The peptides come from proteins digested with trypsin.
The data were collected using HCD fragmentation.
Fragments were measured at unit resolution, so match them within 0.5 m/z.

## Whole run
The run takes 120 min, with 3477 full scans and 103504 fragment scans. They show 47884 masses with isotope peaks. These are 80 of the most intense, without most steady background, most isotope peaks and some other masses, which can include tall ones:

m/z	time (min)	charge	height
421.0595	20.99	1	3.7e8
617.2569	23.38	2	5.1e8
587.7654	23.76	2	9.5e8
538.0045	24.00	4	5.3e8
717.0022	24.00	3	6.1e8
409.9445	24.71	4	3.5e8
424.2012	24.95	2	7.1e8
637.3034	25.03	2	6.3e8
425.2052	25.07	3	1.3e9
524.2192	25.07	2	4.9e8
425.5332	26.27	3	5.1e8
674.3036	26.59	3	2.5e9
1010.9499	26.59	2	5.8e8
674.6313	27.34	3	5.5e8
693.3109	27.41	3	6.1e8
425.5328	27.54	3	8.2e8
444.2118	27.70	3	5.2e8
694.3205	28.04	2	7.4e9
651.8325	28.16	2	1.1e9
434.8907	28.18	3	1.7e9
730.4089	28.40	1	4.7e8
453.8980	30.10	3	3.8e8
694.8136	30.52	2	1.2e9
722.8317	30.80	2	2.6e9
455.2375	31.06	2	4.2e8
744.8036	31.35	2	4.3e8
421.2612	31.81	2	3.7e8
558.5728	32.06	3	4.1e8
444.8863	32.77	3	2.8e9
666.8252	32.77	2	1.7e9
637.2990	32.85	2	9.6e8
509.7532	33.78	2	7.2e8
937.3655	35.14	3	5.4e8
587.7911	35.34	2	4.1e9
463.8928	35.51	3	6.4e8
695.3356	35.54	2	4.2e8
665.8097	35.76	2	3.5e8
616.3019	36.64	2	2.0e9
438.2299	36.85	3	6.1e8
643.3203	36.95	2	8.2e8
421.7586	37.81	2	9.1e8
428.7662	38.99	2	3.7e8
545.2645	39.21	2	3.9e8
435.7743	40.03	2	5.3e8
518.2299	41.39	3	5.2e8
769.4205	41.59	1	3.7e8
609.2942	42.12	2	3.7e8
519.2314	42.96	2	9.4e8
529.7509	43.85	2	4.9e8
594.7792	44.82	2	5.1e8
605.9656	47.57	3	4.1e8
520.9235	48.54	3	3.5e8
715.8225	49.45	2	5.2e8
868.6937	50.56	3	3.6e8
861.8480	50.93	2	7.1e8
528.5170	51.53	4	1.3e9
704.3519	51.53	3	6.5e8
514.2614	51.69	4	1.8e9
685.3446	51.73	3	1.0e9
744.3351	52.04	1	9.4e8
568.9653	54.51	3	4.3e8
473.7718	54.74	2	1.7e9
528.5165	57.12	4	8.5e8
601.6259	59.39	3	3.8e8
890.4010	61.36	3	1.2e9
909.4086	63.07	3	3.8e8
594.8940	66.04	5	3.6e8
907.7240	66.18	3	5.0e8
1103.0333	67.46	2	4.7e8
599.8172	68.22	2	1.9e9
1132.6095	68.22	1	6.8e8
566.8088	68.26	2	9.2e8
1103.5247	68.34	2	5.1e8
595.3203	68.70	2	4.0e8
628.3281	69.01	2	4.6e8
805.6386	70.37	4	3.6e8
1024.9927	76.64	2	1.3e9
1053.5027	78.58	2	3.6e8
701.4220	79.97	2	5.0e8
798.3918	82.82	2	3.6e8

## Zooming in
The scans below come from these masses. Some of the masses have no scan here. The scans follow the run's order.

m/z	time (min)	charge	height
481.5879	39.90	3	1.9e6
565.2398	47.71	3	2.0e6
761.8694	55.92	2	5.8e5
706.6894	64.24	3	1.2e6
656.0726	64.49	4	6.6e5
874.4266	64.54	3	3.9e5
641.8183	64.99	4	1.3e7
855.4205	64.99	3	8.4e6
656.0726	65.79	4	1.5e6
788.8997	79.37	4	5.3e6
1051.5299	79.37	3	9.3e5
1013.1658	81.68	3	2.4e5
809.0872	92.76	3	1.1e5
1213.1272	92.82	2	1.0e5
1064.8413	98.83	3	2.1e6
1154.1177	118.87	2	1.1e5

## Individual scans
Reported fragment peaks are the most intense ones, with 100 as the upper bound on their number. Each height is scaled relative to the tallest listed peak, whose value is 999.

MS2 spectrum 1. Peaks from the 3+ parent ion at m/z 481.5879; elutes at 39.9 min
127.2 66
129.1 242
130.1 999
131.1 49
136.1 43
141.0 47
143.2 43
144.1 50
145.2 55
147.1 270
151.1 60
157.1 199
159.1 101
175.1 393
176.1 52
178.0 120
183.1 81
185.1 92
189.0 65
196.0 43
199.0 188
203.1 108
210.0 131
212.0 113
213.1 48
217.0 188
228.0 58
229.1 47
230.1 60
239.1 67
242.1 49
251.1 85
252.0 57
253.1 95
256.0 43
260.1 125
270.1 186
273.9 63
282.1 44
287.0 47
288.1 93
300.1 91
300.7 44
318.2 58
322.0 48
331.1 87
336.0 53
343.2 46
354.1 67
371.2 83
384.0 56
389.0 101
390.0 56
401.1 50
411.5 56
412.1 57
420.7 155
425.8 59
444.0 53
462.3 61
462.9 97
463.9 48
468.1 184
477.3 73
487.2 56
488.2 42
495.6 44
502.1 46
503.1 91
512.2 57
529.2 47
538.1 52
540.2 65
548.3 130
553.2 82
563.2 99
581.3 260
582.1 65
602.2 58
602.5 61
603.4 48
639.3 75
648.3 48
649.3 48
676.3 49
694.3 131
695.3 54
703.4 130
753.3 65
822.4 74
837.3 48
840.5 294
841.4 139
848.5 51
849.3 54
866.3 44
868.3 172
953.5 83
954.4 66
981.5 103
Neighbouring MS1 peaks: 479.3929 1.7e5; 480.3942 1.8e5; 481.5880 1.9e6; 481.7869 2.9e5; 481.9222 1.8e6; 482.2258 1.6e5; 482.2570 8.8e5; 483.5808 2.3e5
Peptide call: TTDTAIHTDNLLK
Posterior probability: 0.99
Peak labels: 147.1 [y1], 260.1 [y2], 703.4 [y6], 840.5 [y7], 420.7 [y7²⁺], 953.5 [y8], 477.3 [y8²⁺], 203.1 [b2], 318.2 [b3], 129.1 [y1-H2O], 130.1 [y1-NH3], 185.1 [b2-H2O], 300.1 [b3-H2O], 175.1 [a2]

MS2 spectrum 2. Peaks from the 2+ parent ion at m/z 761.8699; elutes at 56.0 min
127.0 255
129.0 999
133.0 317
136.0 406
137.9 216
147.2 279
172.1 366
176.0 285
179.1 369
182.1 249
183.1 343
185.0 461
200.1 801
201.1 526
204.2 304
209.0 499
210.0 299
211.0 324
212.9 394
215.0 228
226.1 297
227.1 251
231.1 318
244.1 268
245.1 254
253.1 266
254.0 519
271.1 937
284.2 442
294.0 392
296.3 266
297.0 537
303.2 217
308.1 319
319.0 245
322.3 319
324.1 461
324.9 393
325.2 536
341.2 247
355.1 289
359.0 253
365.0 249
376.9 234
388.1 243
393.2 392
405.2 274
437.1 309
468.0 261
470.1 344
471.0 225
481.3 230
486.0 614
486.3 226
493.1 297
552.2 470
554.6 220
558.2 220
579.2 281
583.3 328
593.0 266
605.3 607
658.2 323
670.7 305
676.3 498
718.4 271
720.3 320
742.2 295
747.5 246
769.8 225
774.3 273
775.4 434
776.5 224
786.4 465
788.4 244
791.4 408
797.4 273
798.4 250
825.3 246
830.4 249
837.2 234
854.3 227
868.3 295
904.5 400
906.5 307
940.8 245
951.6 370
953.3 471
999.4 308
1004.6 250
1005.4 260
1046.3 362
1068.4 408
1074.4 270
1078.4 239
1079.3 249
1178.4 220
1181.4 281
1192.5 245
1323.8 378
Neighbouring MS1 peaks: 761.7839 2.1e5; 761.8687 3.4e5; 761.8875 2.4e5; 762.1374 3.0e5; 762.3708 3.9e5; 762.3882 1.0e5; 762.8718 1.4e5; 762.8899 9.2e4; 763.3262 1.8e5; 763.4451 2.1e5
Peptide call: QAAAIDPDAALHAVC[Carbamidomethyl]
Posterior probability: 0.99
Peak labels: 179.1 [y1], 953.3 [y9], 1068.4 [y10], 1181.4 [y11], 200.1 [b2], 271.1 [b3], 182.1 [b2-H2O], 183.1 [b2-NH3], 253.1 [b3-H2O], 324.1 [b4-H2O], 172.1 [a2]

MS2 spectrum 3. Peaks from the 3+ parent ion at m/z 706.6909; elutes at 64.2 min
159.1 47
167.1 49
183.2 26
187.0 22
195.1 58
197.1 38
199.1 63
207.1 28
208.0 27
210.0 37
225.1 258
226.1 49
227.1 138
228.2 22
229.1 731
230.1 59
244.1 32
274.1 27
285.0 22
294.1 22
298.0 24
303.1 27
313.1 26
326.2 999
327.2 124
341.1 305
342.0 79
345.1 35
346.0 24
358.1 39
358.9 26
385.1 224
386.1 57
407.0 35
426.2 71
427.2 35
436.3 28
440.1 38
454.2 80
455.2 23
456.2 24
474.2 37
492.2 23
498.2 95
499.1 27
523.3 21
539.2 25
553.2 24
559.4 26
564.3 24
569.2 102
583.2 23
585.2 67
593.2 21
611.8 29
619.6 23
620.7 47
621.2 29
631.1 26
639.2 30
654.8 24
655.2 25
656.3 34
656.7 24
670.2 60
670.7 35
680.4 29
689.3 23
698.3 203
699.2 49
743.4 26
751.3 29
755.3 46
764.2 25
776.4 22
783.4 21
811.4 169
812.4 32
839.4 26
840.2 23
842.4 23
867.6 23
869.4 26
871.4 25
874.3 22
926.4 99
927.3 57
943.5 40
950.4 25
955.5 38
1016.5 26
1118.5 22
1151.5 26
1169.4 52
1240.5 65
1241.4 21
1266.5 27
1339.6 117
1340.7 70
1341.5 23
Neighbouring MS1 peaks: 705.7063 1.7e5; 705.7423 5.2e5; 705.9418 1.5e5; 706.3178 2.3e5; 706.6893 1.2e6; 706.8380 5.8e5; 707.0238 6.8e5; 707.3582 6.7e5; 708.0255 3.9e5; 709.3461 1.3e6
Peptide call: SHC[Carbamidomethyl]IAEIDKDAVPENLPPL
Posterior probability: 0.99
Peak labels: 229.1 [y2], 326.2 [y3], 553.2 [y5], 225.1 [b2], 385.1 [b3], 498.2 [b4], 569.2 [b5], 698.3 [b6], 926.4 [b8], 1169.4 [b10], 585.2 [b10²⁺], 1240.5 [b11], 1339.6 [b12], 207.1 [b2-H2O], 1151.5 [b10-H2O], 197.1 [a2], 811.4 [b7 or y15²⁺], 386.1 [b3 iso1], 499.1 [b4 iso1], 699.2 [b6 iso1], 927.3 [b8 iso1], 1241.4 [b11 iso1], 1340.7 [b12 iso1]

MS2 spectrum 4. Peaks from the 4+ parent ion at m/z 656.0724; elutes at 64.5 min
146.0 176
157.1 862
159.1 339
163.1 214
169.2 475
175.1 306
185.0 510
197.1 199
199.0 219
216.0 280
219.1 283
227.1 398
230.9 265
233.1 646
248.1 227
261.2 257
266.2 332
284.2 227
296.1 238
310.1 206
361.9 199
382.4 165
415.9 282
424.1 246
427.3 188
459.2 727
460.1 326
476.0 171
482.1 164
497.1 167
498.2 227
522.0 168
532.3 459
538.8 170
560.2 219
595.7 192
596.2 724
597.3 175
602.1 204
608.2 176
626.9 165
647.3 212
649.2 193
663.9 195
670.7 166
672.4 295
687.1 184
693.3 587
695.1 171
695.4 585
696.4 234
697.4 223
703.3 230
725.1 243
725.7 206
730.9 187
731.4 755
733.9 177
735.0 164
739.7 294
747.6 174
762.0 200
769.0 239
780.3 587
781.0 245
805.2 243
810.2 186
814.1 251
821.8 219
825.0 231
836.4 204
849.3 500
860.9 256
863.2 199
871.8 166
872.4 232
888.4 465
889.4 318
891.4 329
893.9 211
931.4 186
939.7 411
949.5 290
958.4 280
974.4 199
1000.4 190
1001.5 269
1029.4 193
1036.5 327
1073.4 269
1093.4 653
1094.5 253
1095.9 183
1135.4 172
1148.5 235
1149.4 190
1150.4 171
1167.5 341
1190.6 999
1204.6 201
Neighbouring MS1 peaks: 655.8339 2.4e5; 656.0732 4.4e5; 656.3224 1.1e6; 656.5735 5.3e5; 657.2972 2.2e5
Peptide call: SPVFLYEDH[Carbamidomethyl]TGKPGPEDYPLFR
Posterior probability: 0.45
Runners-up: SPVFLYED[Carbamidomethyl]HTGKPGPEDYPLFR, 0.10; SPVFLYEDHTGK[Carbamidomethyl]PGPEDYPLFR, 0.10; SPVFLYE[Carbamidomethyl]DHTGKPGPEDYPLFR, 0.10
Peak labels, assuming the first: 175.1 [y1], 532.3 [y4], 695.4 [y5], 1036.5 [y8], 1093.4 [y9], 1190.6 [y10], 459.2 [y12³⁺], 893.9 [y15²⁺], 958.4 [y16²⁺], 1095.9 [y18²⁺], 731.4 [y18³⁺], 780.3 [y19³⁺], 185.0 [b2], 284.2 [b3], 266.2 [b3-H2O], 157.1 [a2 or y1-H2O], 836.4 [b7 or y14²⁺], 696.4 [y5 iso1], 1094.5 [y9 iso1]

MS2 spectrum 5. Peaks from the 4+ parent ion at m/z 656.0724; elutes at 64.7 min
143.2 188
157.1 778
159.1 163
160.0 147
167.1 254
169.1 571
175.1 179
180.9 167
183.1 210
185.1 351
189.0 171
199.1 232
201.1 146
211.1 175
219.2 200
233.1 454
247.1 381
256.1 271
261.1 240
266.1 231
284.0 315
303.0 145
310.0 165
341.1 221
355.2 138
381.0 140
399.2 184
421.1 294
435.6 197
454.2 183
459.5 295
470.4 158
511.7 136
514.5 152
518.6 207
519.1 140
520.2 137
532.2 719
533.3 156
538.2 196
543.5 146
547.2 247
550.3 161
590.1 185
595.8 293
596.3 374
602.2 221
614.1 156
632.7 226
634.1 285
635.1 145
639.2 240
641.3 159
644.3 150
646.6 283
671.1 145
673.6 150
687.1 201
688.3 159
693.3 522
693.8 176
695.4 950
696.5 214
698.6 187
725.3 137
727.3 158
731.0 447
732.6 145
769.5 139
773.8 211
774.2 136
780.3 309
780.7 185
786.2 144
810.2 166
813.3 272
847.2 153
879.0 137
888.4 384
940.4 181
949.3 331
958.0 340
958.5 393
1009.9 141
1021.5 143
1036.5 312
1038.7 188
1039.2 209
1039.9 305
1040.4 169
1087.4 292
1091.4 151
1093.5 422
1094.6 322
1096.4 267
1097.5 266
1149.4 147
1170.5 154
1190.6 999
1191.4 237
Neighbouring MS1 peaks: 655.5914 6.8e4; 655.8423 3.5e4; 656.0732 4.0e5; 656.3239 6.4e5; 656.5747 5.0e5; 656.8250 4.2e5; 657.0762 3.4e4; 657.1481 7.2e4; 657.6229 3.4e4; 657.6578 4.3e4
Peptide call: no confident match

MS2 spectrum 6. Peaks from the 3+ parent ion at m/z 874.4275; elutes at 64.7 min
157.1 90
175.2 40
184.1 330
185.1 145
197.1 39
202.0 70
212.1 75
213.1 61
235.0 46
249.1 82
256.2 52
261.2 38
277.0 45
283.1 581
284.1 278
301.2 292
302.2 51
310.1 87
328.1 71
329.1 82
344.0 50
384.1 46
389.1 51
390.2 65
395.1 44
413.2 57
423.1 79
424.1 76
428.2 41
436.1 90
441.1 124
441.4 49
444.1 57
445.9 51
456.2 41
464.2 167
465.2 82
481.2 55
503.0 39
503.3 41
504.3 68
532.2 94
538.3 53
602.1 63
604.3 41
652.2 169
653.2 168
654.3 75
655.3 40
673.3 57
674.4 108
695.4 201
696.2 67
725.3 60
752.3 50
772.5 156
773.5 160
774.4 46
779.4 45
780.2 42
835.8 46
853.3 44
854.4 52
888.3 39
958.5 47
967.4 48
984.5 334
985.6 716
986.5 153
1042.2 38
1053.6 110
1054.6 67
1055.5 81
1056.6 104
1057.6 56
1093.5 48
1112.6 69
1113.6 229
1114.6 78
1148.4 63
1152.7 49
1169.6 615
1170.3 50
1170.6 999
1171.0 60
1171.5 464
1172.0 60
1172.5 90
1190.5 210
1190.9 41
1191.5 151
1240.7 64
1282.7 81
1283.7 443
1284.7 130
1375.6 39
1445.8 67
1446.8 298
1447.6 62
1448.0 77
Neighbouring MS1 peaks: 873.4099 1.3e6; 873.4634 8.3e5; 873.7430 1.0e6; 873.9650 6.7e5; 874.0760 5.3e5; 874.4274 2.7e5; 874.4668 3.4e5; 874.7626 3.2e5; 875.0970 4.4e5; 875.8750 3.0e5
Peptide call: SPVFLYEDH[Carbamidomethyl]TGKPGPEDYPLFR
Posterior probability: 0.30
Peak labels: 175.2 [y1], 532.2 [y4], 695.4 [y5], 1093.5 [y9], 1190.5 [y10], 1375.6 [y12], 1169.6 [y19²⁺], 652.2 [b11²⁺], 413.2 [b4-H2O], 256.2 [a3], 157.1 [a2 or y1-H2O], 696.2 [y5 iso1]

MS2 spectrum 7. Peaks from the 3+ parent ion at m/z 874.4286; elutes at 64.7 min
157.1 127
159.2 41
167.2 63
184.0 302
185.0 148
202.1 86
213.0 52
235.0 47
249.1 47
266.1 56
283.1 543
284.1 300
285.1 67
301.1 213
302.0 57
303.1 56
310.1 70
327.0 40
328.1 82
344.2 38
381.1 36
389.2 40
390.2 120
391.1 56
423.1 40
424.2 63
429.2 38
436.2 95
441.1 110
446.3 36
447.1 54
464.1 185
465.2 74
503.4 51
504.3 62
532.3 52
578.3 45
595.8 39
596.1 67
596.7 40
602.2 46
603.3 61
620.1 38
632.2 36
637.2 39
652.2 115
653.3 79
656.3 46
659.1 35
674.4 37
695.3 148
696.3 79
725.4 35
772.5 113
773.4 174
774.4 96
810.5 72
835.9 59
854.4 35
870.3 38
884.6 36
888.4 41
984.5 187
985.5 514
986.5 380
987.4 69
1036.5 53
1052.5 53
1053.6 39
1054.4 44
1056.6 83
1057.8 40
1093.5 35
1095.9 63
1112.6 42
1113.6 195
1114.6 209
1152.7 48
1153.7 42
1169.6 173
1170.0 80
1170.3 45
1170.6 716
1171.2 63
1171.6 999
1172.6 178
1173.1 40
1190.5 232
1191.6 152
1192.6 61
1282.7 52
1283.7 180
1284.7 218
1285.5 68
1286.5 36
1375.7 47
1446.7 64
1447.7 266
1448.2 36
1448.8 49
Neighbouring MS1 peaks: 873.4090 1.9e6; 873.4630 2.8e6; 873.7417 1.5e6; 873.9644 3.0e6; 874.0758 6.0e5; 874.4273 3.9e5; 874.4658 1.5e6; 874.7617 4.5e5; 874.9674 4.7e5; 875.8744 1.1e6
Peptide call: SPVFLYEDH[Carbamidomethyl]TGKPGPEDYPLFR
Posterior probability: 0.35
Peak labels: 532.3 [y4], 695.3 [y5], 810.5 [y6], 1036.5 [y8], 1093.5 [y9], 1190.5 [y10], 1375.7 [y12], 835.9 [y14²⁺], 1169.6 [y19²⁺], 652.2 [b11²⁺], 266.1 [b3-H2O], 157.1 [a2 or y1-H2O], 696.3 [y5 iso1], 1191.6 [y10 iso1]

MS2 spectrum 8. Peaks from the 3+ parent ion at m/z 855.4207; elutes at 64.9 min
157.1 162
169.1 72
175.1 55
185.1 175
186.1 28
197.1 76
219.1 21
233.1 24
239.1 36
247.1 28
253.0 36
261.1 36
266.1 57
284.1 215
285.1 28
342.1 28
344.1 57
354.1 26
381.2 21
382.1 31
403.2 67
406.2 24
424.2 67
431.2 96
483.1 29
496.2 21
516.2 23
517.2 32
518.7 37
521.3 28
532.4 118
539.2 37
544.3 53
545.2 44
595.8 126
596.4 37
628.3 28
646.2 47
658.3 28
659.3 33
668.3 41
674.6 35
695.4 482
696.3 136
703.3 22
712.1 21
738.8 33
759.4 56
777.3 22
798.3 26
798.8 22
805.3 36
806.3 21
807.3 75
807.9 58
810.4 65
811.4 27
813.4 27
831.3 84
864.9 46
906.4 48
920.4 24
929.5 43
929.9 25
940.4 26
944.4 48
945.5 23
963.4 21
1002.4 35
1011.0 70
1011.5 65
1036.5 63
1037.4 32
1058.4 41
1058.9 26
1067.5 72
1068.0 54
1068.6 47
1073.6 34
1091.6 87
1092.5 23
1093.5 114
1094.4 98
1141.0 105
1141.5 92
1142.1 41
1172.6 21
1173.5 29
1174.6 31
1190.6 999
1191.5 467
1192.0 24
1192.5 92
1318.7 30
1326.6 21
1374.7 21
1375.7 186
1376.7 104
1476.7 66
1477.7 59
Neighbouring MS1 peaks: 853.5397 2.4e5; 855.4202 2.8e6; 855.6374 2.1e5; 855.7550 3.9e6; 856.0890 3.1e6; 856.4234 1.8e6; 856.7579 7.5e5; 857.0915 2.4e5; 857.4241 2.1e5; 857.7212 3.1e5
Peptide call: SPVFLYEDHTGKPGPEDYPLFR
Posterior probability: 0.99
Peak labels: 175.1 [y1], 532.4 [y4], 695.4 [y5], 810.4 [y6], 1036.5 [y8], 1093.5 [y9], 1190.6 [y10], 1318.7 [y11], 1375.7 [y12], 1476.7 [y13], 738.8 [y13²⁺], 929.5 [y16²⁺], 1011.0 [y17²⁺], 1067.5 [y18²⁺], 1141.0 [y19²⁺], 185.1 [b2], 284.1 [b3], 431.2 [b4], 544.3 [b5], 1374.7 [b12], 813.4 [b15²⁺], 1172.6 [y10-H2O], 157.1 [a2 or y1-H2O], 696.3 [y5 iso1], 811.4 [y6 iso1], 1037.4 [y8 iso1], 1094.4 [y9 iso1], 1191.5 [y10 iso1], 1376.7 [y12 iso1], 1477.7 [y13 iso1]

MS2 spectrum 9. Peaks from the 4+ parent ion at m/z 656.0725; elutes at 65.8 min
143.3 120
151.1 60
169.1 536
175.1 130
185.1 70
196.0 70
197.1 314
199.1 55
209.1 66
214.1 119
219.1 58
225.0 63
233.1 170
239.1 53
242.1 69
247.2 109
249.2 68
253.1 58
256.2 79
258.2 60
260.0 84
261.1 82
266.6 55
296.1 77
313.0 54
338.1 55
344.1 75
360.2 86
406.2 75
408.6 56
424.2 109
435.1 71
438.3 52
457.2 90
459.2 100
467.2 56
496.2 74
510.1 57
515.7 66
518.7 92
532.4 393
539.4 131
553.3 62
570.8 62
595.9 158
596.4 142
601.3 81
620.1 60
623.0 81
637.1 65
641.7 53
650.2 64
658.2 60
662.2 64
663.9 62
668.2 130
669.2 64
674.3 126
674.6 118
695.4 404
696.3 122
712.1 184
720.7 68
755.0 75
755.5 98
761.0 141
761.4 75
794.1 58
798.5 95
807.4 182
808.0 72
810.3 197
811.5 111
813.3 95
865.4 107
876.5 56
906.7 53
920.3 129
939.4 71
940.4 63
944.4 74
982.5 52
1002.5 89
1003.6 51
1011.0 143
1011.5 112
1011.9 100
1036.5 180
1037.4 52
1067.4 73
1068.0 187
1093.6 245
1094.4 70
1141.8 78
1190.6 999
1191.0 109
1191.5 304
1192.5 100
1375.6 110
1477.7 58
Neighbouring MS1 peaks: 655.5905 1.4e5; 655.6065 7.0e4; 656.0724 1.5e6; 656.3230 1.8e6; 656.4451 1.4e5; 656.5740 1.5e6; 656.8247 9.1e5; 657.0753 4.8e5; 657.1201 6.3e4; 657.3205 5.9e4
Against scan 8, the neutral mass is about 57.02 Da heavier. Recurring here: that scan's y4, y5, y6, y8, y9, y10, y12 and y17²⁺. Shifted by that mass: that scan's b2 to 242.1, b5 to 601.3.
Peptide call: [Carbamidomethyl]-SPVFLYEDHTGKPGPEDYPLFR
Posterior probability: 0.50
Peak labels: 175.1 [y1], 532.4 [y4], 266.6 [y4²⁺], 695.4 [y5], 810.3 [y6], 939.4 [y7], 1036.5 [y8], 518.7 [y8²⁺], 1093.6 [y9], 1190.6 [y10], 595.9 [y10²⁺], 1375.6 [y12], 459.2 [y12³⁺], 807.4 [y14²⁺], 1011.0 [y17²⁺], 674.3 [y17³⁺], 1068.0 [y18²⁺], 712.1 [y18³⁺], 1191.0 [y20²⁺], 242.1 [b2], 601.3 [b5], 798.5 [y14-H2O²⁺], 214.1 [a2], 865.4 [y15²⁺ or a7], 1002.5 [y17-NH3²⁺ or y17-H2O²⁺], 696.3 [y5 iso1], 811.5 [y6 iso1], 1037.4 [y8 iso1], 1094.4 [y9 iso1]

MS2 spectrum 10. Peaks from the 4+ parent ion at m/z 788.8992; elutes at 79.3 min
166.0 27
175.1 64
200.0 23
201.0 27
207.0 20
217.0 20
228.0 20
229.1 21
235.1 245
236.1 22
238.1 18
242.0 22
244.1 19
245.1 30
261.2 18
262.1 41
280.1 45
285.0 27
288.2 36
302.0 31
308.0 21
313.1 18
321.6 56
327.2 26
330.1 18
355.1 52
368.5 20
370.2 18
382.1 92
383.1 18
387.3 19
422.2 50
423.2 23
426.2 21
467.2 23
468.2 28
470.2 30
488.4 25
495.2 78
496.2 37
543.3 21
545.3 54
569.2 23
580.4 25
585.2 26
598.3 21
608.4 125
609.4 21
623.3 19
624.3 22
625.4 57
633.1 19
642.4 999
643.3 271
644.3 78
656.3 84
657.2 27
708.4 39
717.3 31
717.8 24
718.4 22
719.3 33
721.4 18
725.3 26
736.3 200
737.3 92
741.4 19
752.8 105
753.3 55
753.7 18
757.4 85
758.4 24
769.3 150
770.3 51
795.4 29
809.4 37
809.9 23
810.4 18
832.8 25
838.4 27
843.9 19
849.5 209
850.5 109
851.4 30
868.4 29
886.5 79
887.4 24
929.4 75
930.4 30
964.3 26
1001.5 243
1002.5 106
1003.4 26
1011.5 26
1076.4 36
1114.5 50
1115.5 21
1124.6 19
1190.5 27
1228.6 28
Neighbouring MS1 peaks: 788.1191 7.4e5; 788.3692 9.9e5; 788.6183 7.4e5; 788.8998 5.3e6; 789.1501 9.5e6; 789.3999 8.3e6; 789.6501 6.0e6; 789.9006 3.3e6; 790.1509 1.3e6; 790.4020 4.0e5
Peptide call: PHFIIQIPEKDDAIC[Carbamidomethyl]FNIDEDPGTVLR
Posterior probability: 0.99
Peak labels: 175.1 [y1], 288.2 [y2], 488.4 [y4], 545.3 [y5], 642.4 [y6], 757.4 [y7], 886.5 [y8], 1001.5 [y9], 1114.5 [y10], 1228.6 [y11], 235.1 [b2], 382.1 [b3], 495.2 [b4], 608.4 [b5], 736.3 [b6], 849.5 [b7], 752.8 [b13²⁺], 809.4 [b14²⁺], 624.3 [y6-H2O], 625.4 [y6-NH3], 868.4 [y8-H2O], 719.3 [b6-NH3], 383.1 [b3 iso1], 609.4 [b5 iso1], 643.3 [y6 iso1], 737.3 [b6 iso1], 758.4 [y7 iso1], 850.5 [b7 iso1], 887.4 [y8 iso1], 1002.5 [y9 iso1], 1115.5 [y10 iso1]

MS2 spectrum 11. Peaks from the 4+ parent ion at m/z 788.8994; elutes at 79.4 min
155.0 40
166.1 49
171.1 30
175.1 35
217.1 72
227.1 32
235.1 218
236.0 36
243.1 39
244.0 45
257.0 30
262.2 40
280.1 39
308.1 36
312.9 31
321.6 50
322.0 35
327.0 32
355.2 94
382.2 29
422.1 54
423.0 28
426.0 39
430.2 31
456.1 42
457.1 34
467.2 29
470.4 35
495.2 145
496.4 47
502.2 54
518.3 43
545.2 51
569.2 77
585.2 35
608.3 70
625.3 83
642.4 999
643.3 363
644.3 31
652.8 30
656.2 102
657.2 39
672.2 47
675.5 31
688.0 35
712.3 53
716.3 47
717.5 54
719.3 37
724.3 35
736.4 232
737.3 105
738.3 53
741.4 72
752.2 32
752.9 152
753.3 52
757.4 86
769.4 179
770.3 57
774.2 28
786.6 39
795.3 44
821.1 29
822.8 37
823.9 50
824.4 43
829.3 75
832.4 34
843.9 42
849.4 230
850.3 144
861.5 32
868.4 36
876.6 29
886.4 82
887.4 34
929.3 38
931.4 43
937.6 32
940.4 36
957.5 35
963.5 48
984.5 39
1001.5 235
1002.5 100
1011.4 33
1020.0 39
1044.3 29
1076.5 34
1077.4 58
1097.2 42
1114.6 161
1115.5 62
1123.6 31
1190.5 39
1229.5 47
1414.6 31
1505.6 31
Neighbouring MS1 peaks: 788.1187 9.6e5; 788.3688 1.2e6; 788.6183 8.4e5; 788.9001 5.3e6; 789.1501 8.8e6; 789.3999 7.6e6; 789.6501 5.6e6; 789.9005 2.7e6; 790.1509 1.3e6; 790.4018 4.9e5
Same precursor as scan 10 and at about the same time. Recurring here: that scan's b7, b13²⁺, y1, y6, y7, y8, y9 and y10.
Peptide call: PHFIIQIPEKDDAIC[Carbamidomethyl]FNIDEDPGTVLR
Posterior probability: 0.99
Peak labels: 175.1 [y1], 642.4 [y6], 757.4 [y7], 886.4 [y8], 1001.5 [y9], 1114.6 [y10], 235.1 [b2], 382.2 [b3], 495.2 [b4], 608.3 [b5], 736.4 [b6], 849.4 [b7], 752.9 [b13²⁺], 1020.0 [b17²⁺], 1076.5 [b18²⁺], 625.3 [y6-NH3], 217.1 [b2-H2O], 832.4 [b7-NH3], 496.4 [b4 iso1], 643.3 [y6 iso1], 737.3 [b6 iso1], 850.3 [b7 iso1], 887.4 [y8 iso1], 1002.5 [y9 iso1], 1115.5 [y10 iso1]

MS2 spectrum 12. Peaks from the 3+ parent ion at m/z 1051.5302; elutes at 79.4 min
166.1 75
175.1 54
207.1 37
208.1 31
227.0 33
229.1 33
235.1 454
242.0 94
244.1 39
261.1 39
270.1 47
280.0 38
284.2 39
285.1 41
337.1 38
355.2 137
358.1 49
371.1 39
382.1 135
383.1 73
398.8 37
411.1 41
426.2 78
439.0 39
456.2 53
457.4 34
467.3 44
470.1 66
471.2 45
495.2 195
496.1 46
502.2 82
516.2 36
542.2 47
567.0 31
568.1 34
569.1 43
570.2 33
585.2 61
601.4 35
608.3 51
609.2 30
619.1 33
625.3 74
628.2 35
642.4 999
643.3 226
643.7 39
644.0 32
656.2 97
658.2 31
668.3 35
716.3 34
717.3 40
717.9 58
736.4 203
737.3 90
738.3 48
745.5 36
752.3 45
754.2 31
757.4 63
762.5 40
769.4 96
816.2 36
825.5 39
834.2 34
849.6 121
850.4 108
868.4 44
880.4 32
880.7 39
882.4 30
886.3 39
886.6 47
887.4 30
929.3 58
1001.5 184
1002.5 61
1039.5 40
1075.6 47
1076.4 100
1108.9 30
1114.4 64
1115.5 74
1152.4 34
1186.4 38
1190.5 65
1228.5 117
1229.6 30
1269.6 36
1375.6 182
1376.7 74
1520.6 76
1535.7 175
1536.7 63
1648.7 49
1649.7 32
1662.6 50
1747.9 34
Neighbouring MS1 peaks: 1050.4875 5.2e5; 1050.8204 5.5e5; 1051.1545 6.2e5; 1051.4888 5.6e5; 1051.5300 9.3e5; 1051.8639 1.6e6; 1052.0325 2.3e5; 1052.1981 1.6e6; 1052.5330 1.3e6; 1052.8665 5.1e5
Same neutral mass as scan 11, in a different charge state and at about the same time. Shared peaks include scan 11's b5, b6, b7, b18²⁺, y1, y6, y7 and y9.
Peptide call: PHFIIQIPEKDDAIC[Carbamidomethyl]FNIDEDPGTVLR
Posterior probability: 0.99
Peak labels: 175.1 [y1], 642.4 [y6], 757.4 [y7], 1001.5 [y9], 1228.5 [y11], 1375.6 [y12], 1535.7 [y13], 1648.7 [y14], 1039.5 [y18²⁺], 1152.4 [y20²⁺], 235.1 [b2], 382.1 [b3], 495.2 [b4], 608.3 [b5], 736.4 [b6], 849.6 [b7], 1075.6 [b9], 502.2 [b13³⁺], 1076.4 [b18²⁺], 207.1 [a2], 467.3 [a4], 496.1 [b4 iso1], 643.3 [y6 iso1], 737.3 [b6 iso1], 1002.5 [y9 iso1], 1229.6 [y11 iso1], 1376.7 [y12 iso1], 1536.7 [y13 iso1], 1649.7 [y14 iso1]

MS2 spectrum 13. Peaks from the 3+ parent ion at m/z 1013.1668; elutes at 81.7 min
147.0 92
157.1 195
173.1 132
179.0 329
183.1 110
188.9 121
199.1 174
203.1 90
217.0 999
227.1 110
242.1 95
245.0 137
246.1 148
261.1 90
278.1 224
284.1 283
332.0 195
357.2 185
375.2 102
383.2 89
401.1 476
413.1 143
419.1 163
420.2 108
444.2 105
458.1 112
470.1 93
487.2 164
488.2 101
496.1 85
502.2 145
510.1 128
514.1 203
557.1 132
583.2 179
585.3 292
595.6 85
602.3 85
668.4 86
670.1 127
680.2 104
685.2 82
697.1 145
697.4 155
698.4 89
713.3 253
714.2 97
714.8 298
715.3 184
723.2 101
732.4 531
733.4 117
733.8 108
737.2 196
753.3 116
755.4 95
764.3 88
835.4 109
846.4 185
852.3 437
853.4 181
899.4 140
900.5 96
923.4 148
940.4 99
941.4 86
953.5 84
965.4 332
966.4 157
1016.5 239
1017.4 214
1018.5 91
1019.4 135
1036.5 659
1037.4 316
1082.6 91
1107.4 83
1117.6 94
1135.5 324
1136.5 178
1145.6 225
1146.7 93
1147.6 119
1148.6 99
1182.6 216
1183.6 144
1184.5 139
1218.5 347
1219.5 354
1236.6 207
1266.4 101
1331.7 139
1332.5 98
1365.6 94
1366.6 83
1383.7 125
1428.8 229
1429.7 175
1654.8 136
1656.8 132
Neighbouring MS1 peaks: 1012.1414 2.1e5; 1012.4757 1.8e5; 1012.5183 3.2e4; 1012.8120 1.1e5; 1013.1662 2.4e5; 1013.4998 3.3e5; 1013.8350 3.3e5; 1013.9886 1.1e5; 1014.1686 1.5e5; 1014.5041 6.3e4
Peptide call: ALDENGHDLAVTFPEPGEEGLNPFLEVK
Posterior probability: 0.99
Peak labels: 147.0 [y1], 246.1 [y2], 375.2 [y3], 732.4 [y6], 846.4 [y7], 1016.5 [y9], 1145.6 [y10], 1331.7 [y12], 1428.8 [y13], 714.8 [y13²⁺], 1654.8 [y15], 852.3 [b8], 965.4 [b9], 1036.5 [b10], 1135.5 [b11], 1236.6 [b12], 1383.7 [b13], 357.2 [y3-H2O], 583.2 [b6-NH3], 1019.4 [b10-NH3], 1218.5 [b12-H2O], 1365.6 [b13-H2O], 157.1 [a2], 1219.5 [y22²⁺ or b12-NH3], 733.4 [y6 iso1], 853.4 [b8 iso1], 966.4 [b9 iso1], 1037.4 [b10 iso1], 1136.5 [b11 iso1], 1146.7 [y10 iso1], 1332.5 [y12 iso1], 1429.7 [y13 iso1]

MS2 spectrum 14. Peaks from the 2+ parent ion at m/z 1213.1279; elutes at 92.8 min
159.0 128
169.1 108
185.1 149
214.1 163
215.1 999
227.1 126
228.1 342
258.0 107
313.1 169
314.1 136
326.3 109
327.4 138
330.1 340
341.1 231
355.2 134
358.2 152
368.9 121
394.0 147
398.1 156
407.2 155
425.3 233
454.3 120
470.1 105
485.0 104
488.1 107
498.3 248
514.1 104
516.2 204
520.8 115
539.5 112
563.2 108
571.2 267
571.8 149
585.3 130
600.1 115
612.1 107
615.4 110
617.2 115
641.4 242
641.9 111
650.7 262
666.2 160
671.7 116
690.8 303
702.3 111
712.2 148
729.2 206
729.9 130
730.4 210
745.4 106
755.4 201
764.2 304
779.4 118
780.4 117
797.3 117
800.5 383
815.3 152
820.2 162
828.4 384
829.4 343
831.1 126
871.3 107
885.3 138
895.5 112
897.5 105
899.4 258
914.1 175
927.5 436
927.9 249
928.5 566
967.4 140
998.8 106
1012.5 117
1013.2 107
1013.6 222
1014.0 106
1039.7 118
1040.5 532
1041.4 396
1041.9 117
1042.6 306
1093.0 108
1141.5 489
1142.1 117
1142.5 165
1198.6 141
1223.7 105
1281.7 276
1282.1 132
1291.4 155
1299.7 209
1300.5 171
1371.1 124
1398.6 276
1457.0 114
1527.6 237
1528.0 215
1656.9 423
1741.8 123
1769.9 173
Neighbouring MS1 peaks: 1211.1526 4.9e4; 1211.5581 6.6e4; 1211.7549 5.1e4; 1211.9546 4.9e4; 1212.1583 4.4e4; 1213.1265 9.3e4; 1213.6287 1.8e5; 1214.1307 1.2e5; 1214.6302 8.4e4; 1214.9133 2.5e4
Peptide call: REEEANVVLTGTVEEILNVDPV
Posterior probability: 0.99
Peak labels: 215.1 [y2], 330.1 [y3], 615.4 [b5], 729.2 [b6], 828.4 [b7], 927.5 [b8], 1040.5 [b9], 1141.5 [b10], 1198.6 [b11], 1299.7 [b12], 1398.6 [b13], 1527.6 [b14], 1656.9 [b15], 1769.9 [b16], 398.1 [b3-NH3], 712.2 [b6-NH3], 1281.7 [b12-H2O], 258.0 [a2], 516.2 [a4], 899.4 [a8], 1012.5 [a9], 1041.4 [b9 iso1], 1300.5 [b12 iso1]

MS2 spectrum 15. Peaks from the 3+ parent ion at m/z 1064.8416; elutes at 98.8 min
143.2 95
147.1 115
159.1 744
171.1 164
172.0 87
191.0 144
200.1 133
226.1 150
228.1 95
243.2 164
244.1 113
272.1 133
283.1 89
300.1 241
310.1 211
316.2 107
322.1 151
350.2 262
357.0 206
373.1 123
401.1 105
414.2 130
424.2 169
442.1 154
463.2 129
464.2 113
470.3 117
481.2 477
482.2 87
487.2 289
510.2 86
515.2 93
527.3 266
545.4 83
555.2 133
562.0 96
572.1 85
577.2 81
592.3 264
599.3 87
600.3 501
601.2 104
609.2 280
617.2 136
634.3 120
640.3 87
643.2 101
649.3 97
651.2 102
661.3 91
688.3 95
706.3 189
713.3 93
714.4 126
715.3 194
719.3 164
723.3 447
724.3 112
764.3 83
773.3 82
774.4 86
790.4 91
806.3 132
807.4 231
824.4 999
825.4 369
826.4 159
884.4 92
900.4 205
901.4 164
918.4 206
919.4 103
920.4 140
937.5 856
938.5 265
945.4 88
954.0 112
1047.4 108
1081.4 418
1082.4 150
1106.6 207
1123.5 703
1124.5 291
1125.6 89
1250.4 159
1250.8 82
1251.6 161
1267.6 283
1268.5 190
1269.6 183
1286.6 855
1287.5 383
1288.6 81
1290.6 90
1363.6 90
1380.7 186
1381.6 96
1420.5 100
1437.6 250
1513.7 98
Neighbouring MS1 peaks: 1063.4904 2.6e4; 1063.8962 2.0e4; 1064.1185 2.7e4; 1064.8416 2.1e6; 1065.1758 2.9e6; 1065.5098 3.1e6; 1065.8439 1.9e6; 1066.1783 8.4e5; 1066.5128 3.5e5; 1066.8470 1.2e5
Peptide call: QGFGNIDGEYWLGLENIYWLTNQGNYK
Posterior probability: 0.99
Peak labels: 147.1 [y1], 310.1 [y2], 424.2 [y3], 481.2 [y4], 609.2 [y5], 723.3 [y6], 824.4 [y7], 937.5 [y8], 1123.5 [y9], 1286.6 [y10], 1513.7 [y12], 617.2 [b6], 918.4 [b9], 1081.4 [b10], 1267.6 [b11], 1380.7 [b12], 1437.6 [b13], 719.3 [b13²⁺], 954.0 [b17²⁺], 463.2 [y4-H2O], 592.3 [y5-NH3], 706.3 [y6-NH3], 806.3 [y7-H2O], 807.4 [y7-NH3], 920.4 [y8-NH3], 1106.6 [y9-NH3], 316.2 [b3-NH3], 373.1 [b4-NH3], 487.2 [b5-NH3], 599.3 [b6-H2O], 600.3 [b6-NH3], 715.3 [b7-NH3], 900.4 [b9-H2O], 1363.6 [b12-NH3], 159.1 [immonium W], 482.2 [y4 iso1], 601.2 [b6-NH3 iso1], 724.3 [y6 iso1], 825.4 [y7 iso1], 919.4 [b9 iso1], 938.5 [y8 iso1], 1082.4 [b10 iso1], 1124.5 [y9 iso1], 1268.5 [b11 iso1], 1287.5 [y10 iso1], 1381.6 [b12 iso1]

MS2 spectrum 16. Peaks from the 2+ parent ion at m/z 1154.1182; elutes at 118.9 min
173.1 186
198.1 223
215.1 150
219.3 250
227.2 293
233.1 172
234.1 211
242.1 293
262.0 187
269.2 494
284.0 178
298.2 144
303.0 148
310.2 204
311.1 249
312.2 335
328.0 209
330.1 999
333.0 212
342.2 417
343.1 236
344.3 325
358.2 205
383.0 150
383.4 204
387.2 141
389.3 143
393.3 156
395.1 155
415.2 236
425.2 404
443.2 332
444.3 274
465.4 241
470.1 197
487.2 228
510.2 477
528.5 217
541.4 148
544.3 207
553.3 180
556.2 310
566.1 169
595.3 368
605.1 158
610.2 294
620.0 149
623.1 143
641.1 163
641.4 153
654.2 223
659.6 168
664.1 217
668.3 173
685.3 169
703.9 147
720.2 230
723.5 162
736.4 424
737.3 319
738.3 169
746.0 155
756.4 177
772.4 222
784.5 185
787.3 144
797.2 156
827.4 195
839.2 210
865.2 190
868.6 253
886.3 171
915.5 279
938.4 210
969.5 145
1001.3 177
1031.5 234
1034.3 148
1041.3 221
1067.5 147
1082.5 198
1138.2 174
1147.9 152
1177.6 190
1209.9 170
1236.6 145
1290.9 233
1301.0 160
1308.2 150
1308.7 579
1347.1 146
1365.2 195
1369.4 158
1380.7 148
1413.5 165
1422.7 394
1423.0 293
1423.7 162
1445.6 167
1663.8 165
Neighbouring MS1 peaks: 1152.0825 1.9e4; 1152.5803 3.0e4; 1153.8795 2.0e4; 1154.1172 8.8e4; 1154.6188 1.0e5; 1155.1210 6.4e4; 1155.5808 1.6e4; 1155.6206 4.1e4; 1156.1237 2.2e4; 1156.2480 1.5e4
Peptide call: ITDLITDLNPETILC[Carbamidomethyl]LVNHI
Posterior probability: 0.99
Peak labels: 269.2 [y2], 383.4 [y3], 595.3 [y5], 868.6 [y7], 1082.5 [y9], 1308.7 [y11], 1422.7 [y12], 215.1 [b2], 330.1 [b3], 443.2 [b4], 556.2 [b5], 772.4 [b7], 312.2 [b3-H2O], 425.2 [b4-H2O], 415.2 [a4], 528.5 [a5]

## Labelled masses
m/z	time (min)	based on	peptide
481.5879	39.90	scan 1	TTDTAIHTDNLLK
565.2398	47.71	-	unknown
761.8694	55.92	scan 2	QAAAIDPDAALHAVC[Carbamidomethyl]
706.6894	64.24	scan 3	SHC[Carbamidomethyl]IAEIDKDAVPENLPPL
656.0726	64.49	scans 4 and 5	SPVFLYEDH[Carbamidomethyl]TGKPGPEDYPLFR (only a guess)
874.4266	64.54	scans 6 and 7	SPVFLYEDH[Carbamidomethyl]TGKPGPEDYPLFR (only a guess)
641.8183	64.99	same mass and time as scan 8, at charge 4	SPVFLYEDHTGKPGPEDYPLFR
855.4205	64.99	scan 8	SPVFLYEDHTGKPGPEDYPLFR
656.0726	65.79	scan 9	[Carbamidomethyl]-SPVFLYEDHTGKPGPEDYPLFR (uncertain)
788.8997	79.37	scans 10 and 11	PHFIIQIPEKDDAIC[Carbamidomethyl]FNIDEDPGTVLR
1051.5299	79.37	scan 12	PHFIIQIPEKDDAIC[Carbamidomethyl]FNIDEDPGTVLR
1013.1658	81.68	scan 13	ALDENGHDLAVTFPEPGEEGLNPFLEVK
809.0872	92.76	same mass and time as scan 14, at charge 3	REEEANVVLTGTVEEILNVDPV
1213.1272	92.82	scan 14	REEEANVVLTGTVEEILNVDPV
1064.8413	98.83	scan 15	QGFGNIDGEYWLGLENIYWLTNQGNYK
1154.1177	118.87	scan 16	ITDLITDLNPETILC[Carbamidomethyl]LVNHI